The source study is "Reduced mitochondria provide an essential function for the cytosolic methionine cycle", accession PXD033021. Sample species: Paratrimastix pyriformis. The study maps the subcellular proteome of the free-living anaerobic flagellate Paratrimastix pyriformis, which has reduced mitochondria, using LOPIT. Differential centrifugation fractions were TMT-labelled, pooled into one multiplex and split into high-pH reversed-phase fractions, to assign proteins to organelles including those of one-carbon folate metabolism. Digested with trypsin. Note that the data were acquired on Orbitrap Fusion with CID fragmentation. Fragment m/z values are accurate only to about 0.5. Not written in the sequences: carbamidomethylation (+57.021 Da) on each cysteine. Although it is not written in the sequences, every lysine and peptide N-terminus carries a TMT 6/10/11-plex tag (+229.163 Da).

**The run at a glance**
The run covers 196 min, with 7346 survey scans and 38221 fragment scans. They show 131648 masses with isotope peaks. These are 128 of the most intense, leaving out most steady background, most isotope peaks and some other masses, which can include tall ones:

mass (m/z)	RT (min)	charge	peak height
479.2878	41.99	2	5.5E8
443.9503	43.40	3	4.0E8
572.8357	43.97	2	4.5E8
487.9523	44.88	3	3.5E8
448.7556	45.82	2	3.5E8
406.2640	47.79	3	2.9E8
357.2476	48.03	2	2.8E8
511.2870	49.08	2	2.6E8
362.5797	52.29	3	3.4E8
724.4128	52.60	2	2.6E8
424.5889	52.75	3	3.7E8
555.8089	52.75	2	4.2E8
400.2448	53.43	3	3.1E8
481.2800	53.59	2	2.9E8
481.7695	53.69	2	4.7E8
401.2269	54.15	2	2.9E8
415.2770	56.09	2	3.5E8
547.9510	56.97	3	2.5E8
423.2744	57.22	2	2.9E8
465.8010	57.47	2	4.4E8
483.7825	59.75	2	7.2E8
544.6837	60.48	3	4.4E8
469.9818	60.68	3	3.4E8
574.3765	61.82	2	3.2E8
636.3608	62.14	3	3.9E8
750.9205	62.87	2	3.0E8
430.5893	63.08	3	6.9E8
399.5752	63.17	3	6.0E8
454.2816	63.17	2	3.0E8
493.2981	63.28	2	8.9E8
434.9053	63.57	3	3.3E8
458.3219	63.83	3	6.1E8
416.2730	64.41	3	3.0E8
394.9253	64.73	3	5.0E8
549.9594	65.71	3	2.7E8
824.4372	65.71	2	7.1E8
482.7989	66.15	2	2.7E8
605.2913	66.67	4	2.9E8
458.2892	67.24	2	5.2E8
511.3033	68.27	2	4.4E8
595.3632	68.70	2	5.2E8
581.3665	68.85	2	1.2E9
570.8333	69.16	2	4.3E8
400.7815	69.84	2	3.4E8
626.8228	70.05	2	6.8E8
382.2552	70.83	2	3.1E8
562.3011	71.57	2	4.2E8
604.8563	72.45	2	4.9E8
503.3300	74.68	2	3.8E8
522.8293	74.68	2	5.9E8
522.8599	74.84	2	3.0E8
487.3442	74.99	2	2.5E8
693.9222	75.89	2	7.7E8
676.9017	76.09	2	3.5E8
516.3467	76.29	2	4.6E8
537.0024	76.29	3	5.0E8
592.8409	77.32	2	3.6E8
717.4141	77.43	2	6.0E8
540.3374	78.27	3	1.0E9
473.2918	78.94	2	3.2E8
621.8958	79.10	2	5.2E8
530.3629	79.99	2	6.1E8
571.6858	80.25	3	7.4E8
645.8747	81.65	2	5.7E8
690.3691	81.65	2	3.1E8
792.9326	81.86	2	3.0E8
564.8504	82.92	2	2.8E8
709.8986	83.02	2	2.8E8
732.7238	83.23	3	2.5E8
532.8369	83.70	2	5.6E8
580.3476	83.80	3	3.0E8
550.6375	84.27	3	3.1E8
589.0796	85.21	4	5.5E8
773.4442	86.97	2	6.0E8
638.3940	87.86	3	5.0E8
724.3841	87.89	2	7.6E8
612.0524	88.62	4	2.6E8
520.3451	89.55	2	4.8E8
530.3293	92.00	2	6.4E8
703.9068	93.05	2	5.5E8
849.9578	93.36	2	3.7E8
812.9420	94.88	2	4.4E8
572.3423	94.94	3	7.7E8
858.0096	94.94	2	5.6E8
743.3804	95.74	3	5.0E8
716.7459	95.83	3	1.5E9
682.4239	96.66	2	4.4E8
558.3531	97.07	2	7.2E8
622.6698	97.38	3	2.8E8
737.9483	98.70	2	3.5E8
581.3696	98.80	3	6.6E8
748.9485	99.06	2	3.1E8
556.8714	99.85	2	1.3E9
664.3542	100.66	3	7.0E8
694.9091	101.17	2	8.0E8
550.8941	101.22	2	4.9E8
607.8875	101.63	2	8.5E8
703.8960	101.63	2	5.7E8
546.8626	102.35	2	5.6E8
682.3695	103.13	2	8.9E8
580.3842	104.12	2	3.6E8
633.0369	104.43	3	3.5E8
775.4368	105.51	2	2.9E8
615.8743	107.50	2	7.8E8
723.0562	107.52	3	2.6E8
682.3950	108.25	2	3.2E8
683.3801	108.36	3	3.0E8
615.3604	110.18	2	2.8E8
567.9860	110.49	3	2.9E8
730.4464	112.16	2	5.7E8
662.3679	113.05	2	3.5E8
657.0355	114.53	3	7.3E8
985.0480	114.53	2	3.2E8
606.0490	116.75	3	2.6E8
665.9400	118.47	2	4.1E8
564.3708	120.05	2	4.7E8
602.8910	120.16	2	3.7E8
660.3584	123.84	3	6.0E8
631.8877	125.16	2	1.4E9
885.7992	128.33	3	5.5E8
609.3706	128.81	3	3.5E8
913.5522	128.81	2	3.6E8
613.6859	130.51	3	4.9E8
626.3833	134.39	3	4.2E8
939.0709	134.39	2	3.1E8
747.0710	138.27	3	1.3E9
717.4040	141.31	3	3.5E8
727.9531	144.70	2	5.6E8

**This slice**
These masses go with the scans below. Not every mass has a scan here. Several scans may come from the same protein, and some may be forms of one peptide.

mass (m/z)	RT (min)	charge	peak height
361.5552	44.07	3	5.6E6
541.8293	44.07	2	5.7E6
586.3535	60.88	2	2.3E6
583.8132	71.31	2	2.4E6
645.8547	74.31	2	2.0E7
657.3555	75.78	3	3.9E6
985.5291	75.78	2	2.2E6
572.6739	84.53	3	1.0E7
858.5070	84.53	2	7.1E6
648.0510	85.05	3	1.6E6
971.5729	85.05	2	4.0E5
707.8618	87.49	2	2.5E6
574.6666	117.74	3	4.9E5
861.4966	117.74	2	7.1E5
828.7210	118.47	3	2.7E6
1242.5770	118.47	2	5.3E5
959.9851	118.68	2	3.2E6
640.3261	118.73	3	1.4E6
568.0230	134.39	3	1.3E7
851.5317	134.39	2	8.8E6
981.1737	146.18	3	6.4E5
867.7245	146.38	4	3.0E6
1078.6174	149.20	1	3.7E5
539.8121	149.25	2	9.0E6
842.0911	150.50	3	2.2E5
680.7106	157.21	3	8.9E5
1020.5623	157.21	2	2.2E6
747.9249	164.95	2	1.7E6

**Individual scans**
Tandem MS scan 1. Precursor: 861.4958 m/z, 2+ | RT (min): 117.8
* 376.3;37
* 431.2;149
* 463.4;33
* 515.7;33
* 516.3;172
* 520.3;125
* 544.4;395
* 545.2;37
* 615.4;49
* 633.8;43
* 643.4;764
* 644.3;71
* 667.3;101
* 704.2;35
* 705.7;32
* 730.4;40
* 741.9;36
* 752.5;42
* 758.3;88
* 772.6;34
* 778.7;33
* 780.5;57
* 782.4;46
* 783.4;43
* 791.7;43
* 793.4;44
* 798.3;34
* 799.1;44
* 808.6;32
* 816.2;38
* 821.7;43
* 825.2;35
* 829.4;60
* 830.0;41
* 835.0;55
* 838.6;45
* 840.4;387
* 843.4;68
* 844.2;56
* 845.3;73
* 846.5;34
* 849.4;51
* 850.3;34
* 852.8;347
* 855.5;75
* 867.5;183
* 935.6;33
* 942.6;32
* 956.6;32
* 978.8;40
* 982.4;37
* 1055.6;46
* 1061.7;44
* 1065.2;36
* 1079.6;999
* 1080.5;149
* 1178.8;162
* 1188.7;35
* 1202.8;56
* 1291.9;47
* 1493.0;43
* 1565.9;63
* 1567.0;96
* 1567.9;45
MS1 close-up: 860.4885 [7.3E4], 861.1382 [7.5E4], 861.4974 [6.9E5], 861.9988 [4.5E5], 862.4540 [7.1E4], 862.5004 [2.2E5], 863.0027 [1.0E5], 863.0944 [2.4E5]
Peptide candidates:
  SNIVPDSLFGSK: very strong
Protein: Narbonolide/10-deoxymethynolide synthase PikA1 (PAPYR_8948, A0ABQ8U9J5)
Identified fragments: 1079.6 [y8]; 643.4 [b4]; 544.4 [b3]; 852.8 [parent-18^2]; 867.5 [y6]; 516.3 [a3]; 1178.8 [y9]; 431.2 [b2]; 1080.5 [y8 isotope]; 520.3 [y3]; 667.3 [y4]; 855.5 [b6]; 644.3 [b4 isotope]; 780.5 [y5]; 1202.8 [b9]; 849.4 [y6-18]; 615.4 [a4]; 1291.9 [y10]; 1055.6 [b8]; 1061.7 [y8-18]; 376.3 [y1]; 545.2 [b3 isotope]; 850.3 [y6-18 isotope]; 463.4 [y2]; 942.6 [b7]

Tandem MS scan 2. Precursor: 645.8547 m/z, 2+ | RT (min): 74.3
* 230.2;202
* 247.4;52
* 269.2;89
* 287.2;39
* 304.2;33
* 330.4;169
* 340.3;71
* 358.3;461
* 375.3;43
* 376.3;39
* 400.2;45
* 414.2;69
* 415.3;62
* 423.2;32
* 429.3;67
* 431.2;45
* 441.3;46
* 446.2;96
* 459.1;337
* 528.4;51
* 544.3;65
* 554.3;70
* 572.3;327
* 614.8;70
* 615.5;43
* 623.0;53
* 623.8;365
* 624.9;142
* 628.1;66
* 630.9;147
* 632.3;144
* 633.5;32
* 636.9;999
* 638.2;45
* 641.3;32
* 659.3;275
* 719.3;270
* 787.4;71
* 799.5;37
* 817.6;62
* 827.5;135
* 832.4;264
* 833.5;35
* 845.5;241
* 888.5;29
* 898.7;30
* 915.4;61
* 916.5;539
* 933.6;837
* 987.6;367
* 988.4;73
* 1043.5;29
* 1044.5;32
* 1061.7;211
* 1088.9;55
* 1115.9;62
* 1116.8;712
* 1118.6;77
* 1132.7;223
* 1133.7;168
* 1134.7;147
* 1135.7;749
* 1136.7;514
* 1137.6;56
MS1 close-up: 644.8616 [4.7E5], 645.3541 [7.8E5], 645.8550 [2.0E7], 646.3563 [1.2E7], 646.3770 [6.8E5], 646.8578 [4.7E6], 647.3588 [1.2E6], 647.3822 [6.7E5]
Peptide candidates:
  QTLSWAAER: very strong
Protein: Narbonolide/10-deoxymethynolide synthase PikA1 (PAPYR_8948, A0ABQ8U9J5)
Identified fragments: 636.9 [parent-18^2]; 933.6 [y8]; 1116.8 [b8]; 916.5 [b6]; 358.3 [b1]; 987.6 [b7]; 459.1 [b2]; 572.3 [b3]; 659.3 [b4]; 719.3 [y6]; 832.4 [y7]; 845.5 [b5]; 330.4 [a1]; 632.3 [y5]; 827.5 [b5-18]; 446.2 [y4]; 554.3 [b3-18]; 429.3 [y4-17]; 544.3 [a3]; 915.4 [y8-18]; 441.3 [b2-18]; 431.2 [a2]; 375.3 [y3]; 287.2 [y2-17]; 833.5 [y7 isotope]; 304.2 [y2]; 641.3 [b4-18]

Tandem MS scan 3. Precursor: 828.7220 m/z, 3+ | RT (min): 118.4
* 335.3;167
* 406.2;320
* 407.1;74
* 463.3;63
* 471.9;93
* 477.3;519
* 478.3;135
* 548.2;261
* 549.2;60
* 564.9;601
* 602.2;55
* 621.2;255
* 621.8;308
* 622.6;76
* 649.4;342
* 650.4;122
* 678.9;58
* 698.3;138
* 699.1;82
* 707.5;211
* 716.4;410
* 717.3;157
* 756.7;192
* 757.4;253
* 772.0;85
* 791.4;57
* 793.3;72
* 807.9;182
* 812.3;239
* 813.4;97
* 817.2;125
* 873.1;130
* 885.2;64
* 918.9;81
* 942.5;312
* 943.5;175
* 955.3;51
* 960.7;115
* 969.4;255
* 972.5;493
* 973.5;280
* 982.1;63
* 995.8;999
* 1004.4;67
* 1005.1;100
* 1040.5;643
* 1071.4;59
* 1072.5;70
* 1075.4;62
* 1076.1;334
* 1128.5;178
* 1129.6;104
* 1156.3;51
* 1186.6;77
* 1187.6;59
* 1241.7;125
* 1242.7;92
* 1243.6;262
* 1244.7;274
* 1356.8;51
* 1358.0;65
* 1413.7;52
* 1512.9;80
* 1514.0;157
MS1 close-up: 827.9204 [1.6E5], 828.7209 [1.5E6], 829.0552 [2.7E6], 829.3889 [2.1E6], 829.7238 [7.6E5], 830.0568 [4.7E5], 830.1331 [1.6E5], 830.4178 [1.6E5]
Peptide candidates:
  SVDANPEWLGDVCYTAAACR: very strong
Protein: Narbonolide/10-deoxymethynolide synthase PikA1 (PAPYR_8948, A0ABQ8U9J5)
Identified fragments: 1040.5 [b17^2]; 564.9 [b8^2]; 477.3 [y4]; 972.5 [y8]; 716.4 [b5]; 649.4 [y6]; 406.2 [y3]; 942.5 [b7]; 621.8 [y11^2 or b9^2]; 973.5 [y8 isotope]; 1243.6 [y11]; 548.2 [y5]; 969.4 [b15^2 or y17-17^2]; 812.3 [y7]; 707.5 [b11^2]; 756.7 [b12^2]; 1128.5 [b8]; 943.5 [b7 isotope]; 335.3 [y2]; 717.3 [b5 isotope]; 698.3 [b5-18 or b11-18^2]; 478.3 [y4 isotope]; 1241.7 [b9]; 650.4 [y6 isotope]; 1129.6 [b8 isotope]; 471.9 [b7^2]; 1242.7 [b9 isotope]; 772.0 [y13^2]; 918.9 [b14^2]; 1512.9 [b12]; 1186.6 [y10]; 407.1 [y3 isotope]; 1004.4 [b16^2]; 885.2 [y15^2]; 549.2 [y5 isotope]; 1187.6 [y10 isotope]; 1071.4 [y9]; 678.9 [y12^2]; 602.2 [b4]; 1413.7 [b11]; 1356.8 [y12]; 955.3 [y8-17]

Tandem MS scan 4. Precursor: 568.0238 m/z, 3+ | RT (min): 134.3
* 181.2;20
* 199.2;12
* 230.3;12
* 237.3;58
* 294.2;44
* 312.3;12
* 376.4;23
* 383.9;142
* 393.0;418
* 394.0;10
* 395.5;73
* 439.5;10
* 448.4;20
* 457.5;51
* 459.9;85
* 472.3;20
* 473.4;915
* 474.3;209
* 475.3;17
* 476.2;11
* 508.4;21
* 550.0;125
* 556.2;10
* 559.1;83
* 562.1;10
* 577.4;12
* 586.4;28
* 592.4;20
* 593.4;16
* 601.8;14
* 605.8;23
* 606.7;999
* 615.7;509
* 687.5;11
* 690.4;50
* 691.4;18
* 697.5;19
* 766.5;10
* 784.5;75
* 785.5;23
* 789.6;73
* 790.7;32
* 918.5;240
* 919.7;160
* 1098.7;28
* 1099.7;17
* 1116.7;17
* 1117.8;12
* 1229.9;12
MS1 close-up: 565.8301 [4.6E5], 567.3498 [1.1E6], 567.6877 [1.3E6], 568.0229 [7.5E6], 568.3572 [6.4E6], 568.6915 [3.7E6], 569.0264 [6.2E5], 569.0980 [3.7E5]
Peptide candidates:
  VFTLVEPTLPK: very strong
Protein: Narbonolide/10-deoxymethynolide synthase PikA1 (PAPYR_8948, A0ABQ8U9J5)
Identified fragments: 606.7 [b9-18^2]; 473.4 [y2]; 615.7 [b9^2]; 393.0 [y5^2]; 918.5 [b6]; 474.3 [y2 isotope]; 383.9 [y5-18^2]; 550.0 [b8-18^2]; 459.9 [b6^2]; 559.1 [b8^2]; 784.5 [y5]; 395.5 [b5^2]; 789.6 [b5]; 237.3 [y2^2]; 457.5 [y6^2]; 690.4 [b4]; 294.2 [y3^2]; 790.7 [b5 isotope]; 1098.7 [b8-18]; 586.4 [y3]; 785.5 [y5 isotope]; 376.4 [y1]; 508.4 [b7^2]; 691.4 [b4 isotope]; 1116.7 [b8]; 1099.7 [b8-18 isotope]; 1117.8 [b8 isotope]; 577.4 [b3]

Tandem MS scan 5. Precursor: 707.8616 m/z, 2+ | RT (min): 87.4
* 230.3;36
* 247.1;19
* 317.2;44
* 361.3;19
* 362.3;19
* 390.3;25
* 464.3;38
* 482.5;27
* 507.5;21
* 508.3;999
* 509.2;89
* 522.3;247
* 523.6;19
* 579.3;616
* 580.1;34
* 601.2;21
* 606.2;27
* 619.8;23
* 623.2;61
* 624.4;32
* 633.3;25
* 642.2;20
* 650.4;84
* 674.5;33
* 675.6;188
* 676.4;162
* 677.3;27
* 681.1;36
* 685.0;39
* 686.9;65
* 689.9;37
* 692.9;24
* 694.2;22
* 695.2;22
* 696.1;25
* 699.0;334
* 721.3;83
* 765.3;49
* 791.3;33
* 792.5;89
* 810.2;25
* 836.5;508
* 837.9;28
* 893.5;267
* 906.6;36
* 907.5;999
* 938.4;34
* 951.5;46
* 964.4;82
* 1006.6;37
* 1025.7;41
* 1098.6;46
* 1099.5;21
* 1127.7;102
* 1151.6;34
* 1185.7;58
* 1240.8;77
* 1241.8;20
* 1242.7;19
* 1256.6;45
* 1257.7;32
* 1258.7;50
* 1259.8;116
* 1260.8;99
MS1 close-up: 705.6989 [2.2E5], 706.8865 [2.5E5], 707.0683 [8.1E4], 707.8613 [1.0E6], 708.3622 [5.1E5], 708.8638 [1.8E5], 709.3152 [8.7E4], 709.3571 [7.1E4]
Peptide candidates:
  SFDAAAN(+0.98)GYIR: very strong
Protein: Narbonolide/10-deoxymethynolide synthase PikA1 (PAPYR_8948, A0ABQ8U9J5)
Identified fragments: 508.3 [y4]; 907.5 [b7]; 579.3 [b3]; 836.5 [y8]; 699.0 [parent-18^2]; 1127.7 [b9]; 509.2 [y4 isotope]; 792.5 [b6]; 650.4 [b4]; 721.3 [b5]; 964.4 [b8]; 1240.8 [b10]; 1098.6 [y10]; 951.5 [y9]; 317.2 [b1]; 464.3 [b2]; 580.1 [b3 isotope]; 1099.5 [y10 isotope]; 1241.8 [b10 isotope]

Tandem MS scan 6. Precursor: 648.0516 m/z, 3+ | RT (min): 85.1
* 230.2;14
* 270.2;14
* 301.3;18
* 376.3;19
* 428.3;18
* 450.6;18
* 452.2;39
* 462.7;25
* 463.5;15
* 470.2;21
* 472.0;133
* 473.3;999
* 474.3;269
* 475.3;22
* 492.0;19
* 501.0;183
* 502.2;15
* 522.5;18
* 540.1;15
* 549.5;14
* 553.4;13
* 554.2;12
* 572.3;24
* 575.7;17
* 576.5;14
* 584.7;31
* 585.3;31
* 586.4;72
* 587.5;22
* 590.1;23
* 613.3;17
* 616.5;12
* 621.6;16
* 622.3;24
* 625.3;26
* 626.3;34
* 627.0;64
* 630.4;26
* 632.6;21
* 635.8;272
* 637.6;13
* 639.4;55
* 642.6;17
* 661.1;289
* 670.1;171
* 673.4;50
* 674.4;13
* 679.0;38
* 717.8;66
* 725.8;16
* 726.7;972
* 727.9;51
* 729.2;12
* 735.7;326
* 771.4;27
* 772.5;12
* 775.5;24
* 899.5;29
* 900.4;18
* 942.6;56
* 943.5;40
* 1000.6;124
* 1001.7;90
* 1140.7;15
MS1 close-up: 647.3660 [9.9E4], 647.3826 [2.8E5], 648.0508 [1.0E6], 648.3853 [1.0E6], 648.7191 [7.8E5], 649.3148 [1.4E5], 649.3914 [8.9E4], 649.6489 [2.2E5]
Peptide candidates:
  AIASAQQTPATSLPK: very strong
Protein: Narbonolide/10-deoxymethynolide synthase PikA1 (PAPYR_8948, A0ABQ8U9J5)
Identified fragments: 473.3 [y2]; 726.7 [b13-18^2]; 735.7 [b13^2]; 635.8 [b11^2]; 474.3 [y2 isotope]; 501.0 [b8^2]; 670.1 [b12-18^2]; 472.0 [y7^2]; 1000.6 [b8]; 1001.7 [b8 isotope]; 942.6 [y7]; 673.4 [y4]; 943.5 [y7 isotope]; 679.0 [b12^2]; 899.5 [b7]; 771.4 [b6]; 625.3 [b5-18]; 462.7 [y7-18^2]; 572.3 [b4]; 900.4 [b7 isotope]; 674.4 [y4 isotope]; 772.5 [b6 isotope]

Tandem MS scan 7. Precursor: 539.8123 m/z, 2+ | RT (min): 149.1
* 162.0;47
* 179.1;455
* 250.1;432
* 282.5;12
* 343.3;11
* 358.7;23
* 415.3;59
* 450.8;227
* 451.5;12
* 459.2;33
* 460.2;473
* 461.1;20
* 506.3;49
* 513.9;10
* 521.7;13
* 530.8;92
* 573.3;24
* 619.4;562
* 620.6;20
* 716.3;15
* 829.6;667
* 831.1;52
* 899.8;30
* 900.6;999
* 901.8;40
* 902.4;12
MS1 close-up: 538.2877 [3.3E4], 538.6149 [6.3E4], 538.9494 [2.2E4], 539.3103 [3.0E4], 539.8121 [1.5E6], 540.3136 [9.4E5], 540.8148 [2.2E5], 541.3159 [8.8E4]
Peptide candidates:
  LYLPLAC: very strong
Protein: Narbonolide/10-deoxymethynolide synthase PikA1 (PAPYR_8948, A0ABQ8U9J5)
Identified fragments: 900.6 [b6]; 829.6 [b5]; 619.4 [b3]; 460.2 [y4]; 179.1 [y1]; 250.1 [y2]; 530.8 [parent-18^2]; 506.3 [b2]; 162.0 [y1-17]; 901.8 [b6 isotope]; 573.3 [y5]; 461.1 [y4 isotope]; 620.6 [b3 isotope]; 343.3 [b1]

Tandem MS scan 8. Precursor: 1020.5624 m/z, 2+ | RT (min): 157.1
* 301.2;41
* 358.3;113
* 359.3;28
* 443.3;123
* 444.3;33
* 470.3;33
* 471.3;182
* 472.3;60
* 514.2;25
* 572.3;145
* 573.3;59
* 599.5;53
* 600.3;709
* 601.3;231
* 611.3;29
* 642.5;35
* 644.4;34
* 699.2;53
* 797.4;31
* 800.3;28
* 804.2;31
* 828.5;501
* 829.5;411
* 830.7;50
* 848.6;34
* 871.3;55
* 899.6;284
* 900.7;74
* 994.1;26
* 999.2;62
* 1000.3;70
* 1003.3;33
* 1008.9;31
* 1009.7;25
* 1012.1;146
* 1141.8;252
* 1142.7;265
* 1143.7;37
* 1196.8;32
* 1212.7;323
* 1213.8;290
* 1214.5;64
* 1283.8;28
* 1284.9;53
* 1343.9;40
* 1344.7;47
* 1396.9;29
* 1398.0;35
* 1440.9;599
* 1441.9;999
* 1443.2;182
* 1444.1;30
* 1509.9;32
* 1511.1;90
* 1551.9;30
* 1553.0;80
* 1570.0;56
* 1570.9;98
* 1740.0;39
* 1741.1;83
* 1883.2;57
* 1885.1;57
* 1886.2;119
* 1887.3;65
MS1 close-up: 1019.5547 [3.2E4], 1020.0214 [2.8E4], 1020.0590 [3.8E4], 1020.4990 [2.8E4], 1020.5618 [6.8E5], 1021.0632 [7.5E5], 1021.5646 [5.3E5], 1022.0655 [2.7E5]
Peptide candidates:
  AGLEPMAPTDALLWLGR: very strong
Protein: Narbonolide/10-deoxymethynolide synthase PikA1 (PAPYR_8948, A0ABQ8U9J5)
Identified fragments: 600.3 [b4]; 1440.9 [y13]; 828.5 [b6 or y7]; 1212.7 [y11]; 1213.8 [y11 isotope]; 899.6 [b7]; 1141.8 [y10]; 601.3 [b4 isotope]; 471.3 [b3]; 572.3 [a4]; 443.3 [a3]; 358.3 [b2]; 900.7 [b7 isotope]; 1570.0 [y14]; 301.2 [b1]; 1343.9 [y12]; 1740.0 [y16]; 644.4 [y5]; 1509.9 [b13]; 1551.9 [y14-18]; 1396.9 [b12]; 1283.8 [b11]; 359.3 [b2 isotope]

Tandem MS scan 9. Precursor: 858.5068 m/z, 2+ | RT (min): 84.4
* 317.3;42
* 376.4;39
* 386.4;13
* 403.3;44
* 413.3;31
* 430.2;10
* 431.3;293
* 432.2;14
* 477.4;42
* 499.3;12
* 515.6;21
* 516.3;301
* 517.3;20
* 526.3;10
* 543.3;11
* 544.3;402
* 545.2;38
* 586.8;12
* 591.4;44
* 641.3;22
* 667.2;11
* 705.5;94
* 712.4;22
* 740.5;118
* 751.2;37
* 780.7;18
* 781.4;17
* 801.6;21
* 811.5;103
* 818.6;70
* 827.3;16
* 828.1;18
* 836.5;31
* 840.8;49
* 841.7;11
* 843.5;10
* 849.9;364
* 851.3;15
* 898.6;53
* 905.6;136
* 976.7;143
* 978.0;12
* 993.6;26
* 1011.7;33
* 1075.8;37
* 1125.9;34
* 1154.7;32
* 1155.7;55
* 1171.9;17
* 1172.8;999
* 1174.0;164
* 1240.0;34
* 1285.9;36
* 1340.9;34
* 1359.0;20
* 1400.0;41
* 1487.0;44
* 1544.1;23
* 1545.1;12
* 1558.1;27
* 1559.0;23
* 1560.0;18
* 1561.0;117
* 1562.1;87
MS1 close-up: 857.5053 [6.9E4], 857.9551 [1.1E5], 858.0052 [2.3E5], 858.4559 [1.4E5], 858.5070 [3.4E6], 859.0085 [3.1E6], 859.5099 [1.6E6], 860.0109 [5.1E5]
Peptide candidates:
  SNIPVASLNNTK: very strong
Protein: Narbonolide/10-deoxymethynolide synthase PikA1 (PAPYR_8948, A0ABQ8U9J5)
Identified fragments: 1172.8 [y9]; 544.3 [b3]; 849.9 [parent-18^2]; 516.3 [a3]; 431.3 [b2]; 1174.0 [y9 isotope]; 976.7 [y7]; 905.6 [y6]; 740.5 [b5]; 811.5 [b6]; 705.5 [y4]; 818.6 [y5]; 1155.7 [y9-17]; 898.6 [b7]; 403.3 [a2]; 591.4 [y3]; 477.4 [y2]; 317.3 [b1]; 1400.0 [y11]; 376.4 [y1]; 545.2 [b3 isotope]; 1075.8 [y8]; 1285.9 [y10]; 1125.9 [b9]; 1340.9 [b11]; 1011.7 [b8]; 1154.7 [y9-18]; 413.3 [b2-18]; 993.6 [b8-18]; 641.3 [b4]; 801.6 [y5-17]; 432.2 [b2 isotope]; 526.3 [b3-18]

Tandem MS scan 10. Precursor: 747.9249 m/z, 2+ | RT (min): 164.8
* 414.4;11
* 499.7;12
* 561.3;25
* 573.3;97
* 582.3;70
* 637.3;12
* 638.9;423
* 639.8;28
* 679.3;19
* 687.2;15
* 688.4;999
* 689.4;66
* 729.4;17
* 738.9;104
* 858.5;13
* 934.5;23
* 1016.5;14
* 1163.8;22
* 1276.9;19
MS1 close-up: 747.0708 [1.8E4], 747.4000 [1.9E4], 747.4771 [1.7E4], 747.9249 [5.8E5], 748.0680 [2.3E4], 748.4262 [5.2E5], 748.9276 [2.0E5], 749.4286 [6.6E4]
Peptide candidates:
  LAFPAEGTFLVT: strong
Protein: Narbonolide/10-deoxymethynolide synthase PikA1 (PAPYR_8948, A0ABQ8U9J5)
Identified fragments: 738.9 [parent-18^2]; 561.3 [b3]; 934.5 [y9]; 1163.8 [b9]; 729.4 [b5]; 1016.5 [b8]; 858.5 [b6]

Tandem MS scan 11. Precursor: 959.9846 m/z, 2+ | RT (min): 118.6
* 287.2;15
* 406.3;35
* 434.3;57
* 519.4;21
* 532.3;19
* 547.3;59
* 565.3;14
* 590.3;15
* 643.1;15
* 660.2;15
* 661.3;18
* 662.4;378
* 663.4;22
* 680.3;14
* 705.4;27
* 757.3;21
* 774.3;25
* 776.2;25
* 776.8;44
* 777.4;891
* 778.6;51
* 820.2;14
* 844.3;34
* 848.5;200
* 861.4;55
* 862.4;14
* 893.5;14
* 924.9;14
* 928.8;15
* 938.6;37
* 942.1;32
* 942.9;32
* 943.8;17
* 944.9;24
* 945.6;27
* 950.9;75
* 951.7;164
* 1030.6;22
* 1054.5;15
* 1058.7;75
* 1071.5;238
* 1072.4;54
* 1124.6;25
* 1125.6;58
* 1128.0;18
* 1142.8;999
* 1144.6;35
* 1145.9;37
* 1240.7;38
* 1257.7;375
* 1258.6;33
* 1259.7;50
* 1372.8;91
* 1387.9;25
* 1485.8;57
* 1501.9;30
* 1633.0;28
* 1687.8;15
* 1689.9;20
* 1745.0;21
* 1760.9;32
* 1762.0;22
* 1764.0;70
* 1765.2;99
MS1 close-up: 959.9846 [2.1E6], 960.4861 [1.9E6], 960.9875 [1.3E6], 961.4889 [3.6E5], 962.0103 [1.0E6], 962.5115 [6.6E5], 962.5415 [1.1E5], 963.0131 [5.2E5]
Peptide candidates:
  GFLDDAPLSNQNWGR: very strong
Protein: Narbonolide/10-deoxymethynolide synthase PikA1 (PAPYR_8948, A0ABQ8U9J5)
Identified fragments: 1142.8 [y10]; 777.4 [b5]; 662.4 [b4]; 1257.7 [y11]; 1071.5 [y9]; 848.5 [b6]; 1372.8 [y12]; 1058.7 [b8]; 547.3 [b3]; 1125.6 [y10-17]; 1485.8 [y13]; 434.3 [b2]; 861.4 [y7]; 1072.4 [y9 isotope]; 778.6 [b5 isotope]; 1259.7 [b10]; 1240.7 [y11-17]; 1145.9 [b9]; 406.3 [a2]; 844.3 [y7-17]; 1258.6 [y11 isotope]; 1501.9 [b12]; 1633.0 [y14]; 945.6 [b7]; 1124.6 [y10-18]; 1387.9 [b11]; 774.3 [y6]; 663.4 [b4 isotope]; 1030.6 [a8]; 757.3 [y6-17]; 519.4 [a3]; 1745.0 [b14]; 532.3 [y4]; 287.2 [b1]; 1687.8 [b13]; 862.4 [y7 isotope]

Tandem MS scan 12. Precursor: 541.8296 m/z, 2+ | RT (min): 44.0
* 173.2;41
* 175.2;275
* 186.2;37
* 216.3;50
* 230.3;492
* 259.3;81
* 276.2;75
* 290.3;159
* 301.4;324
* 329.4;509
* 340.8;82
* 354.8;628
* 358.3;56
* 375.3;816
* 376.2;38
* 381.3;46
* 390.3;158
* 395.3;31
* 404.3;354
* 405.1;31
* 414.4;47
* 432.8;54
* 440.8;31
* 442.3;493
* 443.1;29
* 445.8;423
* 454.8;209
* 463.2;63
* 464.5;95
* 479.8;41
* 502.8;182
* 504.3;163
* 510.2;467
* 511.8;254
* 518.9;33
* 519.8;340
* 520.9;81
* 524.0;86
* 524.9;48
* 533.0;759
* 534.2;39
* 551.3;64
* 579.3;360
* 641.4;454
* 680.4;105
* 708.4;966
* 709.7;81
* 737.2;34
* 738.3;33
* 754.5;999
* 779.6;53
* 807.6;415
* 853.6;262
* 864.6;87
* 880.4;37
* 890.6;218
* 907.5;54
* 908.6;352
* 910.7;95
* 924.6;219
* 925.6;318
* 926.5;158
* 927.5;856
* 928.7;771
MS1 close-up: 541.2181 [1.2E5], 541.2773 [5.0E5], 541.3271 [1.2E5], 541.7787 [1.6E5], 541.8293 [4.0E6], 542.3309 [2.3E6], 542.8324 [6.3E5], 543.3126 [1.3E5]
Peptide candidates:
  VLHEVTR: very strong
Protein: Narbonolide/10-deoxymethynolide synthase PikA1 (PAPYR_8948, A0ABQ8U9J5)
Identified fragments: 754.5 [y6]; 708.4 [b4]; 375.3 [y3]; 533.0 [parent-18^2]; 354.8 [b4^2]; 329.4 [b1]; 442.3 [b2]; 641.4 [y5]; 807.6 [b5]; 579.3 [b3]; 404.3 [b5^2]; 908.6 [b6]; 301.4 [a1]; 175.2 [y1]; 890.6 [b6-18]; 454.8 [b6^2]; 504.3 [y4]; 259.3 [y2-17]; 276.2 [y2]; 358.3 [y3-17]; 779.6 [a5]; 414.4 [a2]; 376.2 [y3 isotope]; 443.1 [b2 isotope]

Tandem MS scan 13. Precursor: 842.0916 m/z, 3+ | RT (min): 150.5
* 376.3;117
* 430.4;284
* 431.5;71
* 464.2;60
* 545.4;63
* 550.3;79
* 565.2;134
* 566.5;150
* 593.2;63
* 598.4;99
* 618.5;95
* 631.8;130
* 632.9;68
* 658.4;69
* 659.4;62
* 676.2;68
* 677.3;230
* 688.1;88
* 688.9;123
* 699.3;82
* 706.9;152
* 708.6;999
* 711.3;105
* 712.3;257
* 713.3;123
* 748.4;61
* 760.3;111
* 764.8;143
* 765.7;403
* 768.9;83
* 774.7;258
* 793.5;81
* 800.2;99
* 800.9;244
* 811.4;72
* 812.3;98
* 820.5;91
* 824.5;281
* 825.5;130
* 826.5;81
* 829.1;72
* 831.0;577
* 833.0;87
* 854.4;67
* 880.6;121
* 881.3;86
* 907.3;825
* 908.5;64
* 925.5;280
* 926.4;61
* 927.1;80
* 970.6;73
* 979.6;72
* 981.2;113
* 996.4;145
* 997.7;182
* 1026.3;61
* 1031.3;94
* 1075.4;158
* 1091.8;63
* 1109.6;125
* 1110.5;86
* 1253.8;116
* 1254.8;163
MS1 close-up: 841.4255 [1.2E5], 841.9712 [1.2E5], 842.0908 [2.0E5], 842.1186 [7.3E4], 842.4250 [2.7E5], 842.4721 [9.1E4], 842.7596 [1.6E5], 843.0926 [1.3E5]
Peptide candidates:
  GTSLGDPIEMNALANVFTDSSR: strong
Protein: Narbonolide/10-deoxymethynolide synthase PikA1 (PAPYR_8948, A0ABQ8U9J5)
Identified fragments: 708.6 [b12^2]; 907.3 [b16^2]; 925.5 [y8]; 712.3 [y6]; 996.4 [y9]; 764.8 [b13^2]; 565.2 [y5]; 1109.6 [y10]; 760.3 [b6]; 1031.3 [b18^2]; 1110.5 [y10 isotope]; 699.3 [b12-18^2]; 970.6 [b8]; 811.4 [y7]; 926.4 [y8 isotope]; 464.2 [y4]

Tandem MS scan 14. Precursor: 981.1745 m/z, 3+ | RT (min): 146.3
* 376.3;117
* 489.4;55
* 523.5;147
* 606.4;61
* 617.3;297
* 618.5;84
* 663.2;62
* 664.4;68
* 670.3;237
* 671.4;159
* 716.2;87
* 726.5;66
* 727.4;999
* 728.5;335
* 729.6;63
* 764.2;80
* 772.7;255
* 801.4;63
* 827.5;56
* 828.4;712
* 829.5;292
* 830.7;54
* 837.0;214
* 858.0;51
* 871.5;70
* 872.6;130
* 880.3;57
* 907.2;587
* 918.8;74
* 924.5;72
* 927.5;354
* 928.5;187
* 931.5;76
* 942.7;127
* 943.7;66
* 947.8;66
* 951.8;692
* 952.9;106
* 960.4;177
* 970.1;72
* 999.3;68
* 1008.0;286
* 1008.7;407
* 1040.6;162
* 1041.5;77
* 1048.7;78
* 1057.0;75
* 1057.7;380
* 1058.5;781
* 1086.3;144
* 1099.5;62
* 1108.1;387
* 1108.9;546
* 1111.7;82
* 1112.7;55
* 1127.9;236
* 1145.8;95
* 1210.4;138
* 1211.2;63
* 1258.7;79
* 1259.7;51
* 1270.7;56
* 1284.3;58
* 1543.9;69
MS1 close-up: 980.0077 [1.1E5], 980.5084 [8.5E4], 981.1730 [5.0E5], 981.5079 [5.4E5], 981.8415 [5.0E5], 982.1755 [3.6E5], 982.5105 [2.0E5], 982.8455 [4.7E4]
Peptide candidates:
  GAMQPSADASLDGLESAALVTGFM(+15.99)K: very strong
Protein: Narbonolide/10-deoxymethynolide synthase PikA1 (PAPYR_8948, A0ABQ8U9J5)
Identified fragments: 727.4 [y4]; 1058.5 [b9]; 828.4 [y5]; 951.8 [b18^2]; 907.2 [b17-18^2]; 1108.1 [b21^2]; 1057.7 [b20^2]; 927.5 [y6]; 728.5 [y4 isotope]; 617.3 [b4]; 829.5 [y5 isotope]; 1008.0 [b19^2]; 772.7 [b14^2]; 670.3 [y3]; 837.0 [b15^2]; 928.5 [y6 isotope]; 1040.6 [y7]; 523.5 [y2]; 1210.4 [b23^2]; 942.7 [y16^2 or b18-18^2]; 376.3 [y1]; 716.2 [b13^2]; 618.5 [b4 isotope]; 1111.7 [y8]; 1258.7 [b11]; 1048.7 [b20-18^2]; 871.5 [b16-18^2]; 801.4 [b6]; 1112.7 [y8 isotope]; 489.4 [b3]; 1259.7 [b11 isotope]

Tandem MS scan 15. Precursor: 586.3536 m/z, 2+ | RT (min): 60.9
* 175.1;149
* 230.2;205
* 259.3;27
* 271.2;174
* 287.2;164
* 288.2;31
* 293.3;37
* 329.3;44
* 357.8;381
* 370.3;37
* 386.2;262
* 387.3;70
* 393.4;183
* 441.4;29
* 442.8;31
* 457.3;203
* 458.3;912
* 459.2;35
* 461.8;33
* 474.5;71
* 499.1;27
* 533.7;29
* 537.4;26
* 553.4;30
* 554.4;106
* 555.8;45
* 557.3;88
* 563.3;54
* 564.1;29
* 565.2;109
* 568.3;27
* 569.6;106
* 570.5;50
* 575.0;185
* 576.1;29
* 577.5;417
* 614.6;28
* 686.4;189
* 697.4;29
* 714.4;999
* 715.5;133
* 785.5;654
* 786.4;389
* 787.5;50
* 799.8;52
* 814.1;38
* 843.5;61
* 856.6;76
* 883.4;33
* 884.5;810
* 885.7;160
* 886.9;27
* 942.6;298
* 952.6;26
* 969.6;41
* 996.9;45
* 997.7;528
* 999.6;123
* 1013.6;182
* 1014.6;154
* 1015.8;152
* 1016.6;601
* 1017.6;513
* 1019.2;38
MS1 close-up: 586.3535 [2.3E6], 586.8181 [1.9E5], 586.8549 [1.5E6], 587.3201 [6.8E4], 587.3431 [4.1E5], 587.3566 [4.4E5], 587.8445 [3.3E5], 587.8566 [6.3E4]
Peptide candidates:
  GVAQEAVIR: very strong
Protein: Narbonolide/10-deoxymethynolide synthase PikA1 (PAPYR_8948, A0ABQ8U9J5)
Identified fragments: 714.4 [b5]; 458.3 [y4]; 884.5 [b7]; 785.5 [b6]; 997.7 [b8]; 577.5 [parent-18^2]; 786.4 [y7]; 386.2 [b2]; 457.3 [b3]; 686.4 [a5]; 271.2 [y2-17]; 287.2 [b1]; 885.7 [b7 isotope]; 175.1 [y1]; 787.5 [y7 isotope]; 969.6 [a8]; 370.3 [y3-17]; 459.2 [y4 isotope]; 288.2 [y2]; 568.3 [b4-17]; 259.3 [a1]

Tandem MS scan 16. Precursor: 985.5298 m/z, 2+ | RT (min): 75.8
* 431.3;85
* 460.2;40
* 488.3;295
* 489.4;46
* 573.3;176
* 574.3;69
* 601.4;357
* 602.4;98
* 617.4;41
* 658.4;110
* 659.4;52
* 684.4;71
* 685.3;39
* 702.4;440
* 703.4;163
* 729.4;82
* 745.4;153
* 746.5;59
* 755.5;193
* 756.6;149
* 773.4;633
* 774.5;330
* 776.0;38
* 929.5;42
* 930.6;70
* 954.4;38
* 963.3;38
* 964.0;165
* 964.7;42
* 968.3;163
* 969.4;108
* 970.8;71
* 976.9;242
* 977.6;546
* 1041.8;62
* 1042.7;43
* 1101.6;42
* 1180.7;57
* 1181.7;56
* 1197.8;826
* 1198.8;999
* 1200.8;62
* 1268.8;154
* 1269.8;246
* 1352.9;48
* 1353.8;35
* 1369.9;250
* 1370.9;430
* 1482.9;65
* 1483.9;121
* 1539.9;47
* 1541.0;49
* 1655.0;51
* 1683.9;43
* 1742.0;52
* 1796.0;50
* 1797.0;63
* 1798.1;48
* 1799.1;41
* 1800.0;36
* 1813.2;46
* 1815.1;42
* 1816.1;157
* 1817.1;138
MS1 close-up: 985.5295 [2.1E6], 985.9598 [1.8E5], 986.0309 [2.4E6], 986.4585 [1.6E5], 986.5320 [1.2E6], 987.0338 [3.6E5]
Peptide candidates:
  SNGITAPNGPSQETVIR: very strong
Protein: Narbonolide/10-deoxymethynolide synthase PikA1 (PAPYR_8948, A0ABQ8U9J5)
Identified fragments: 1197.8 [y11]; 773.4 [b6]; 702.4 [b5]; 601.4 [b4]; 774.5 [b6 isotope]; 488.3 [b3 or y4]; 1369.9 [y13]; 755.5 [b6-18]; 573.3 [a4]; 703.4 [b5 isotope]; 1268.8 [y12]; 745.4 [y6]; 602.4 [b4 isotope]; 431.3 [b2]; 684.4 [b5-18]; 1797.0 [b16 isotope]; 1041.8 [b9]; 746.5 [y6 isotope]; 1180.7 [y11-17]; 1655.0 [a15]; 1796.0 [b16]; 1541.0 [y15 isotope]; 1352.9 [y13-17]; 1539.9 [y15]; 1042.7 [b9 isotope]; 929.5 [y8]; 617.4 [y5]; 460.2 [a3]; 685.3 [b5-18 isotope]; 1353.8 [b12]

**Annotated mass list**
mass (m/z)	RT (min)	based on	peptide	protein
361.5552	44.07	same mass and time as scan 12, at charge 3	VLHEVTR	Narbonolide/10-deoxymethynolide synthase PikA1 (A0ABQ8U9J5)
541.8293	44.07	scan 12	VLHEVTR	Narbonolide/10-deoxymethynolide synthase PikA1 (A0ABQ8U9J5)
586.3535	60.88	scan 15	GVAQEAVIR	Narbonolide/10-deoxymethynolide synthase PikA1 (A0ABQ8U9J5)
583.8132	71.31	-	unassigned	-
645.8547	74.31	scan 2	QTLSWAAER	Narbonolide/10-deoxymethynolide synthase PikA1 (A0ABQ8U9J5)
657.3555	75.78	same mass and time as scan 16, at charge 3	SNGITAPNGPSQETVIR	Narbonolide/10-deoxymethynolide synthase PikA1 (A0ABQ8U9J5)
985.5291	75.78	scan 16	SNGITAPNGPSQETVIR	Narbonolide/10-deoxymethynolide synthase PikA1 (A0ABQ8U9J5)
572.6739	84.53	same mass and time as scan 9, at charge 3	SNIPVASLNNTK	Narbonolide/10-deoxymethynolide synthase PikA1 (A0ABQ8U9J5)
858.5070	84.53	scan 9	SNIPVASLNNTK	Narbonolide/10-deoxymethynolide synthase PikA1 (A0ABQ8U9J5)
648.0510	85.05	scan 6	AIASAQQTPATSLPK	Narbonolide/10-deoxymethynolide synthase PikA1 (A0ABQ8U9J5)
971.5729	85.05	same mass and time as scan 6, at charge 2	AIASAQQTPATSLPK	Narbonolide/10-deoxymethynolide synthase PikA1 (A0ABQ8U9J5)
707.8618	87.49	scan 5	SFDAAAN(+0.98)GYIR	Narbonolide/10-deoxymethynolide synthase PikA1 (A0ABQ8U9J5)
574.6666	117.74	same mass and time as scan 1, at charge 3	SNIVPDSLFGSK	Narbonolide/10-deoxymethynolide synthase PikA1 (A0ABQ8U9J5)
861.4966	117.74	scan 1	SNIVPDSLFGSK	Narbonolide/10-deoxymethynolide synthase PikA1 (A0ABQ8U9J5)
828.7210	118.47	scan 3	SVDANPEWLGDVCYTAAACR	Narbonolide/10-deoxymethynolide synthase PikA1 (A0ABQ8U9J5)
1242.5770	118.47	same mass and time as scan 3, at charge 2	SVDANPEWLGDVCYTAAACR	Narbonolide/10-deoxymethynolide synthase PikA1 (A0ABQ8U9J5)
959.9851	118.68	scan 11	GFLDDAPLSNQNWGR	Narbonolide/10-deoxymethynolide synthase PikA1 (A0ABQ8U9J5)
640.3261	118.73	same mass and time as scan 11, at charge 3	GFLDDAPLSNQNWGR	Narbonolide/10-deoxymethynolide synthase PikA1 (A0ABQ8U9J5)
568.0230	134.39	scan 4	VFTLVEPTLPK	Narbonolide/10-deoxymethynolide synthase PikA1 (A0ABQ8U9J5)
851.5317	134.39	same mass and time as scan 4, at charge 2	VFTLVEPTLPK	Narbonolide/10-deoxymethynolide synthase PikA1 (A0ABQ8U9J5)
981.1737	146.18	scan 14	GAMQPSADASLDGLESAALVTGFM(+15.99)K	Narbonolide/10-deoxymethynolide synthase PikA1 (A0ABQ8U9J5)
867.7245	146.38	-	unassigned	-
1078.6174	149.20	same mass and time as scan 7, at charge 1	LYLPLAC	Narbonolide/10-deoxymethynolide synthase PikA1 (A0ABQ8U9J5)
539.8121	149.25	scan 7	LYLPLAC	Narbonolide/10-deoxymethynolide synthase PikA1 (A0ABQ8U9J5)
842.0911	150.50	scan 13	GTSLGDPIEMNALANVFTDSSR	Narbonolide/10-deoxymethynolide synthase PikA1 (A0ABQ8U9J5)
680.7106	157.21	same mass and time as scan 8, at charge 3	AGLEPMAPTDALLWLGR	Narbonolide/10-deoxymethynolide synthase PikA1 (A0ABQ8U9J5)
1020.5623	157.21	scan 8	AGLEPMAPTDALLWLGR	Narbonolide/10-deoxymethynolide synthase PikA1 (A0ABQ8U9J5)
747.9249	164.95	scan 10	LAFPAEGTFLVT	Narbonolide/10-deoxymethynolide synthase PikA1 (A0ABQ8U9J5)

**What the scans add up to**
- Scans 1, 2, 3, 4, 5, 6, 7, 8, 9, 10, 11, 12, 13, 14, 15 and 16: 16 peptides of Narbonolide/10-deoxymethynolide synthase PikA1 (PAPYR_8948, A0ABQ8U9J5). These scans cover residues 11758-11769, 11926-11942, 12129-12148, 12811-12817, 12883-12897, 13044-13068, 13103-13111, 13139-13150, 13238-13252, 13266-13272, 13345-13361, 13558-13568, 13752-13763, 13874-13884, 13929-13937 and 13959-13980 of its 17079 residues.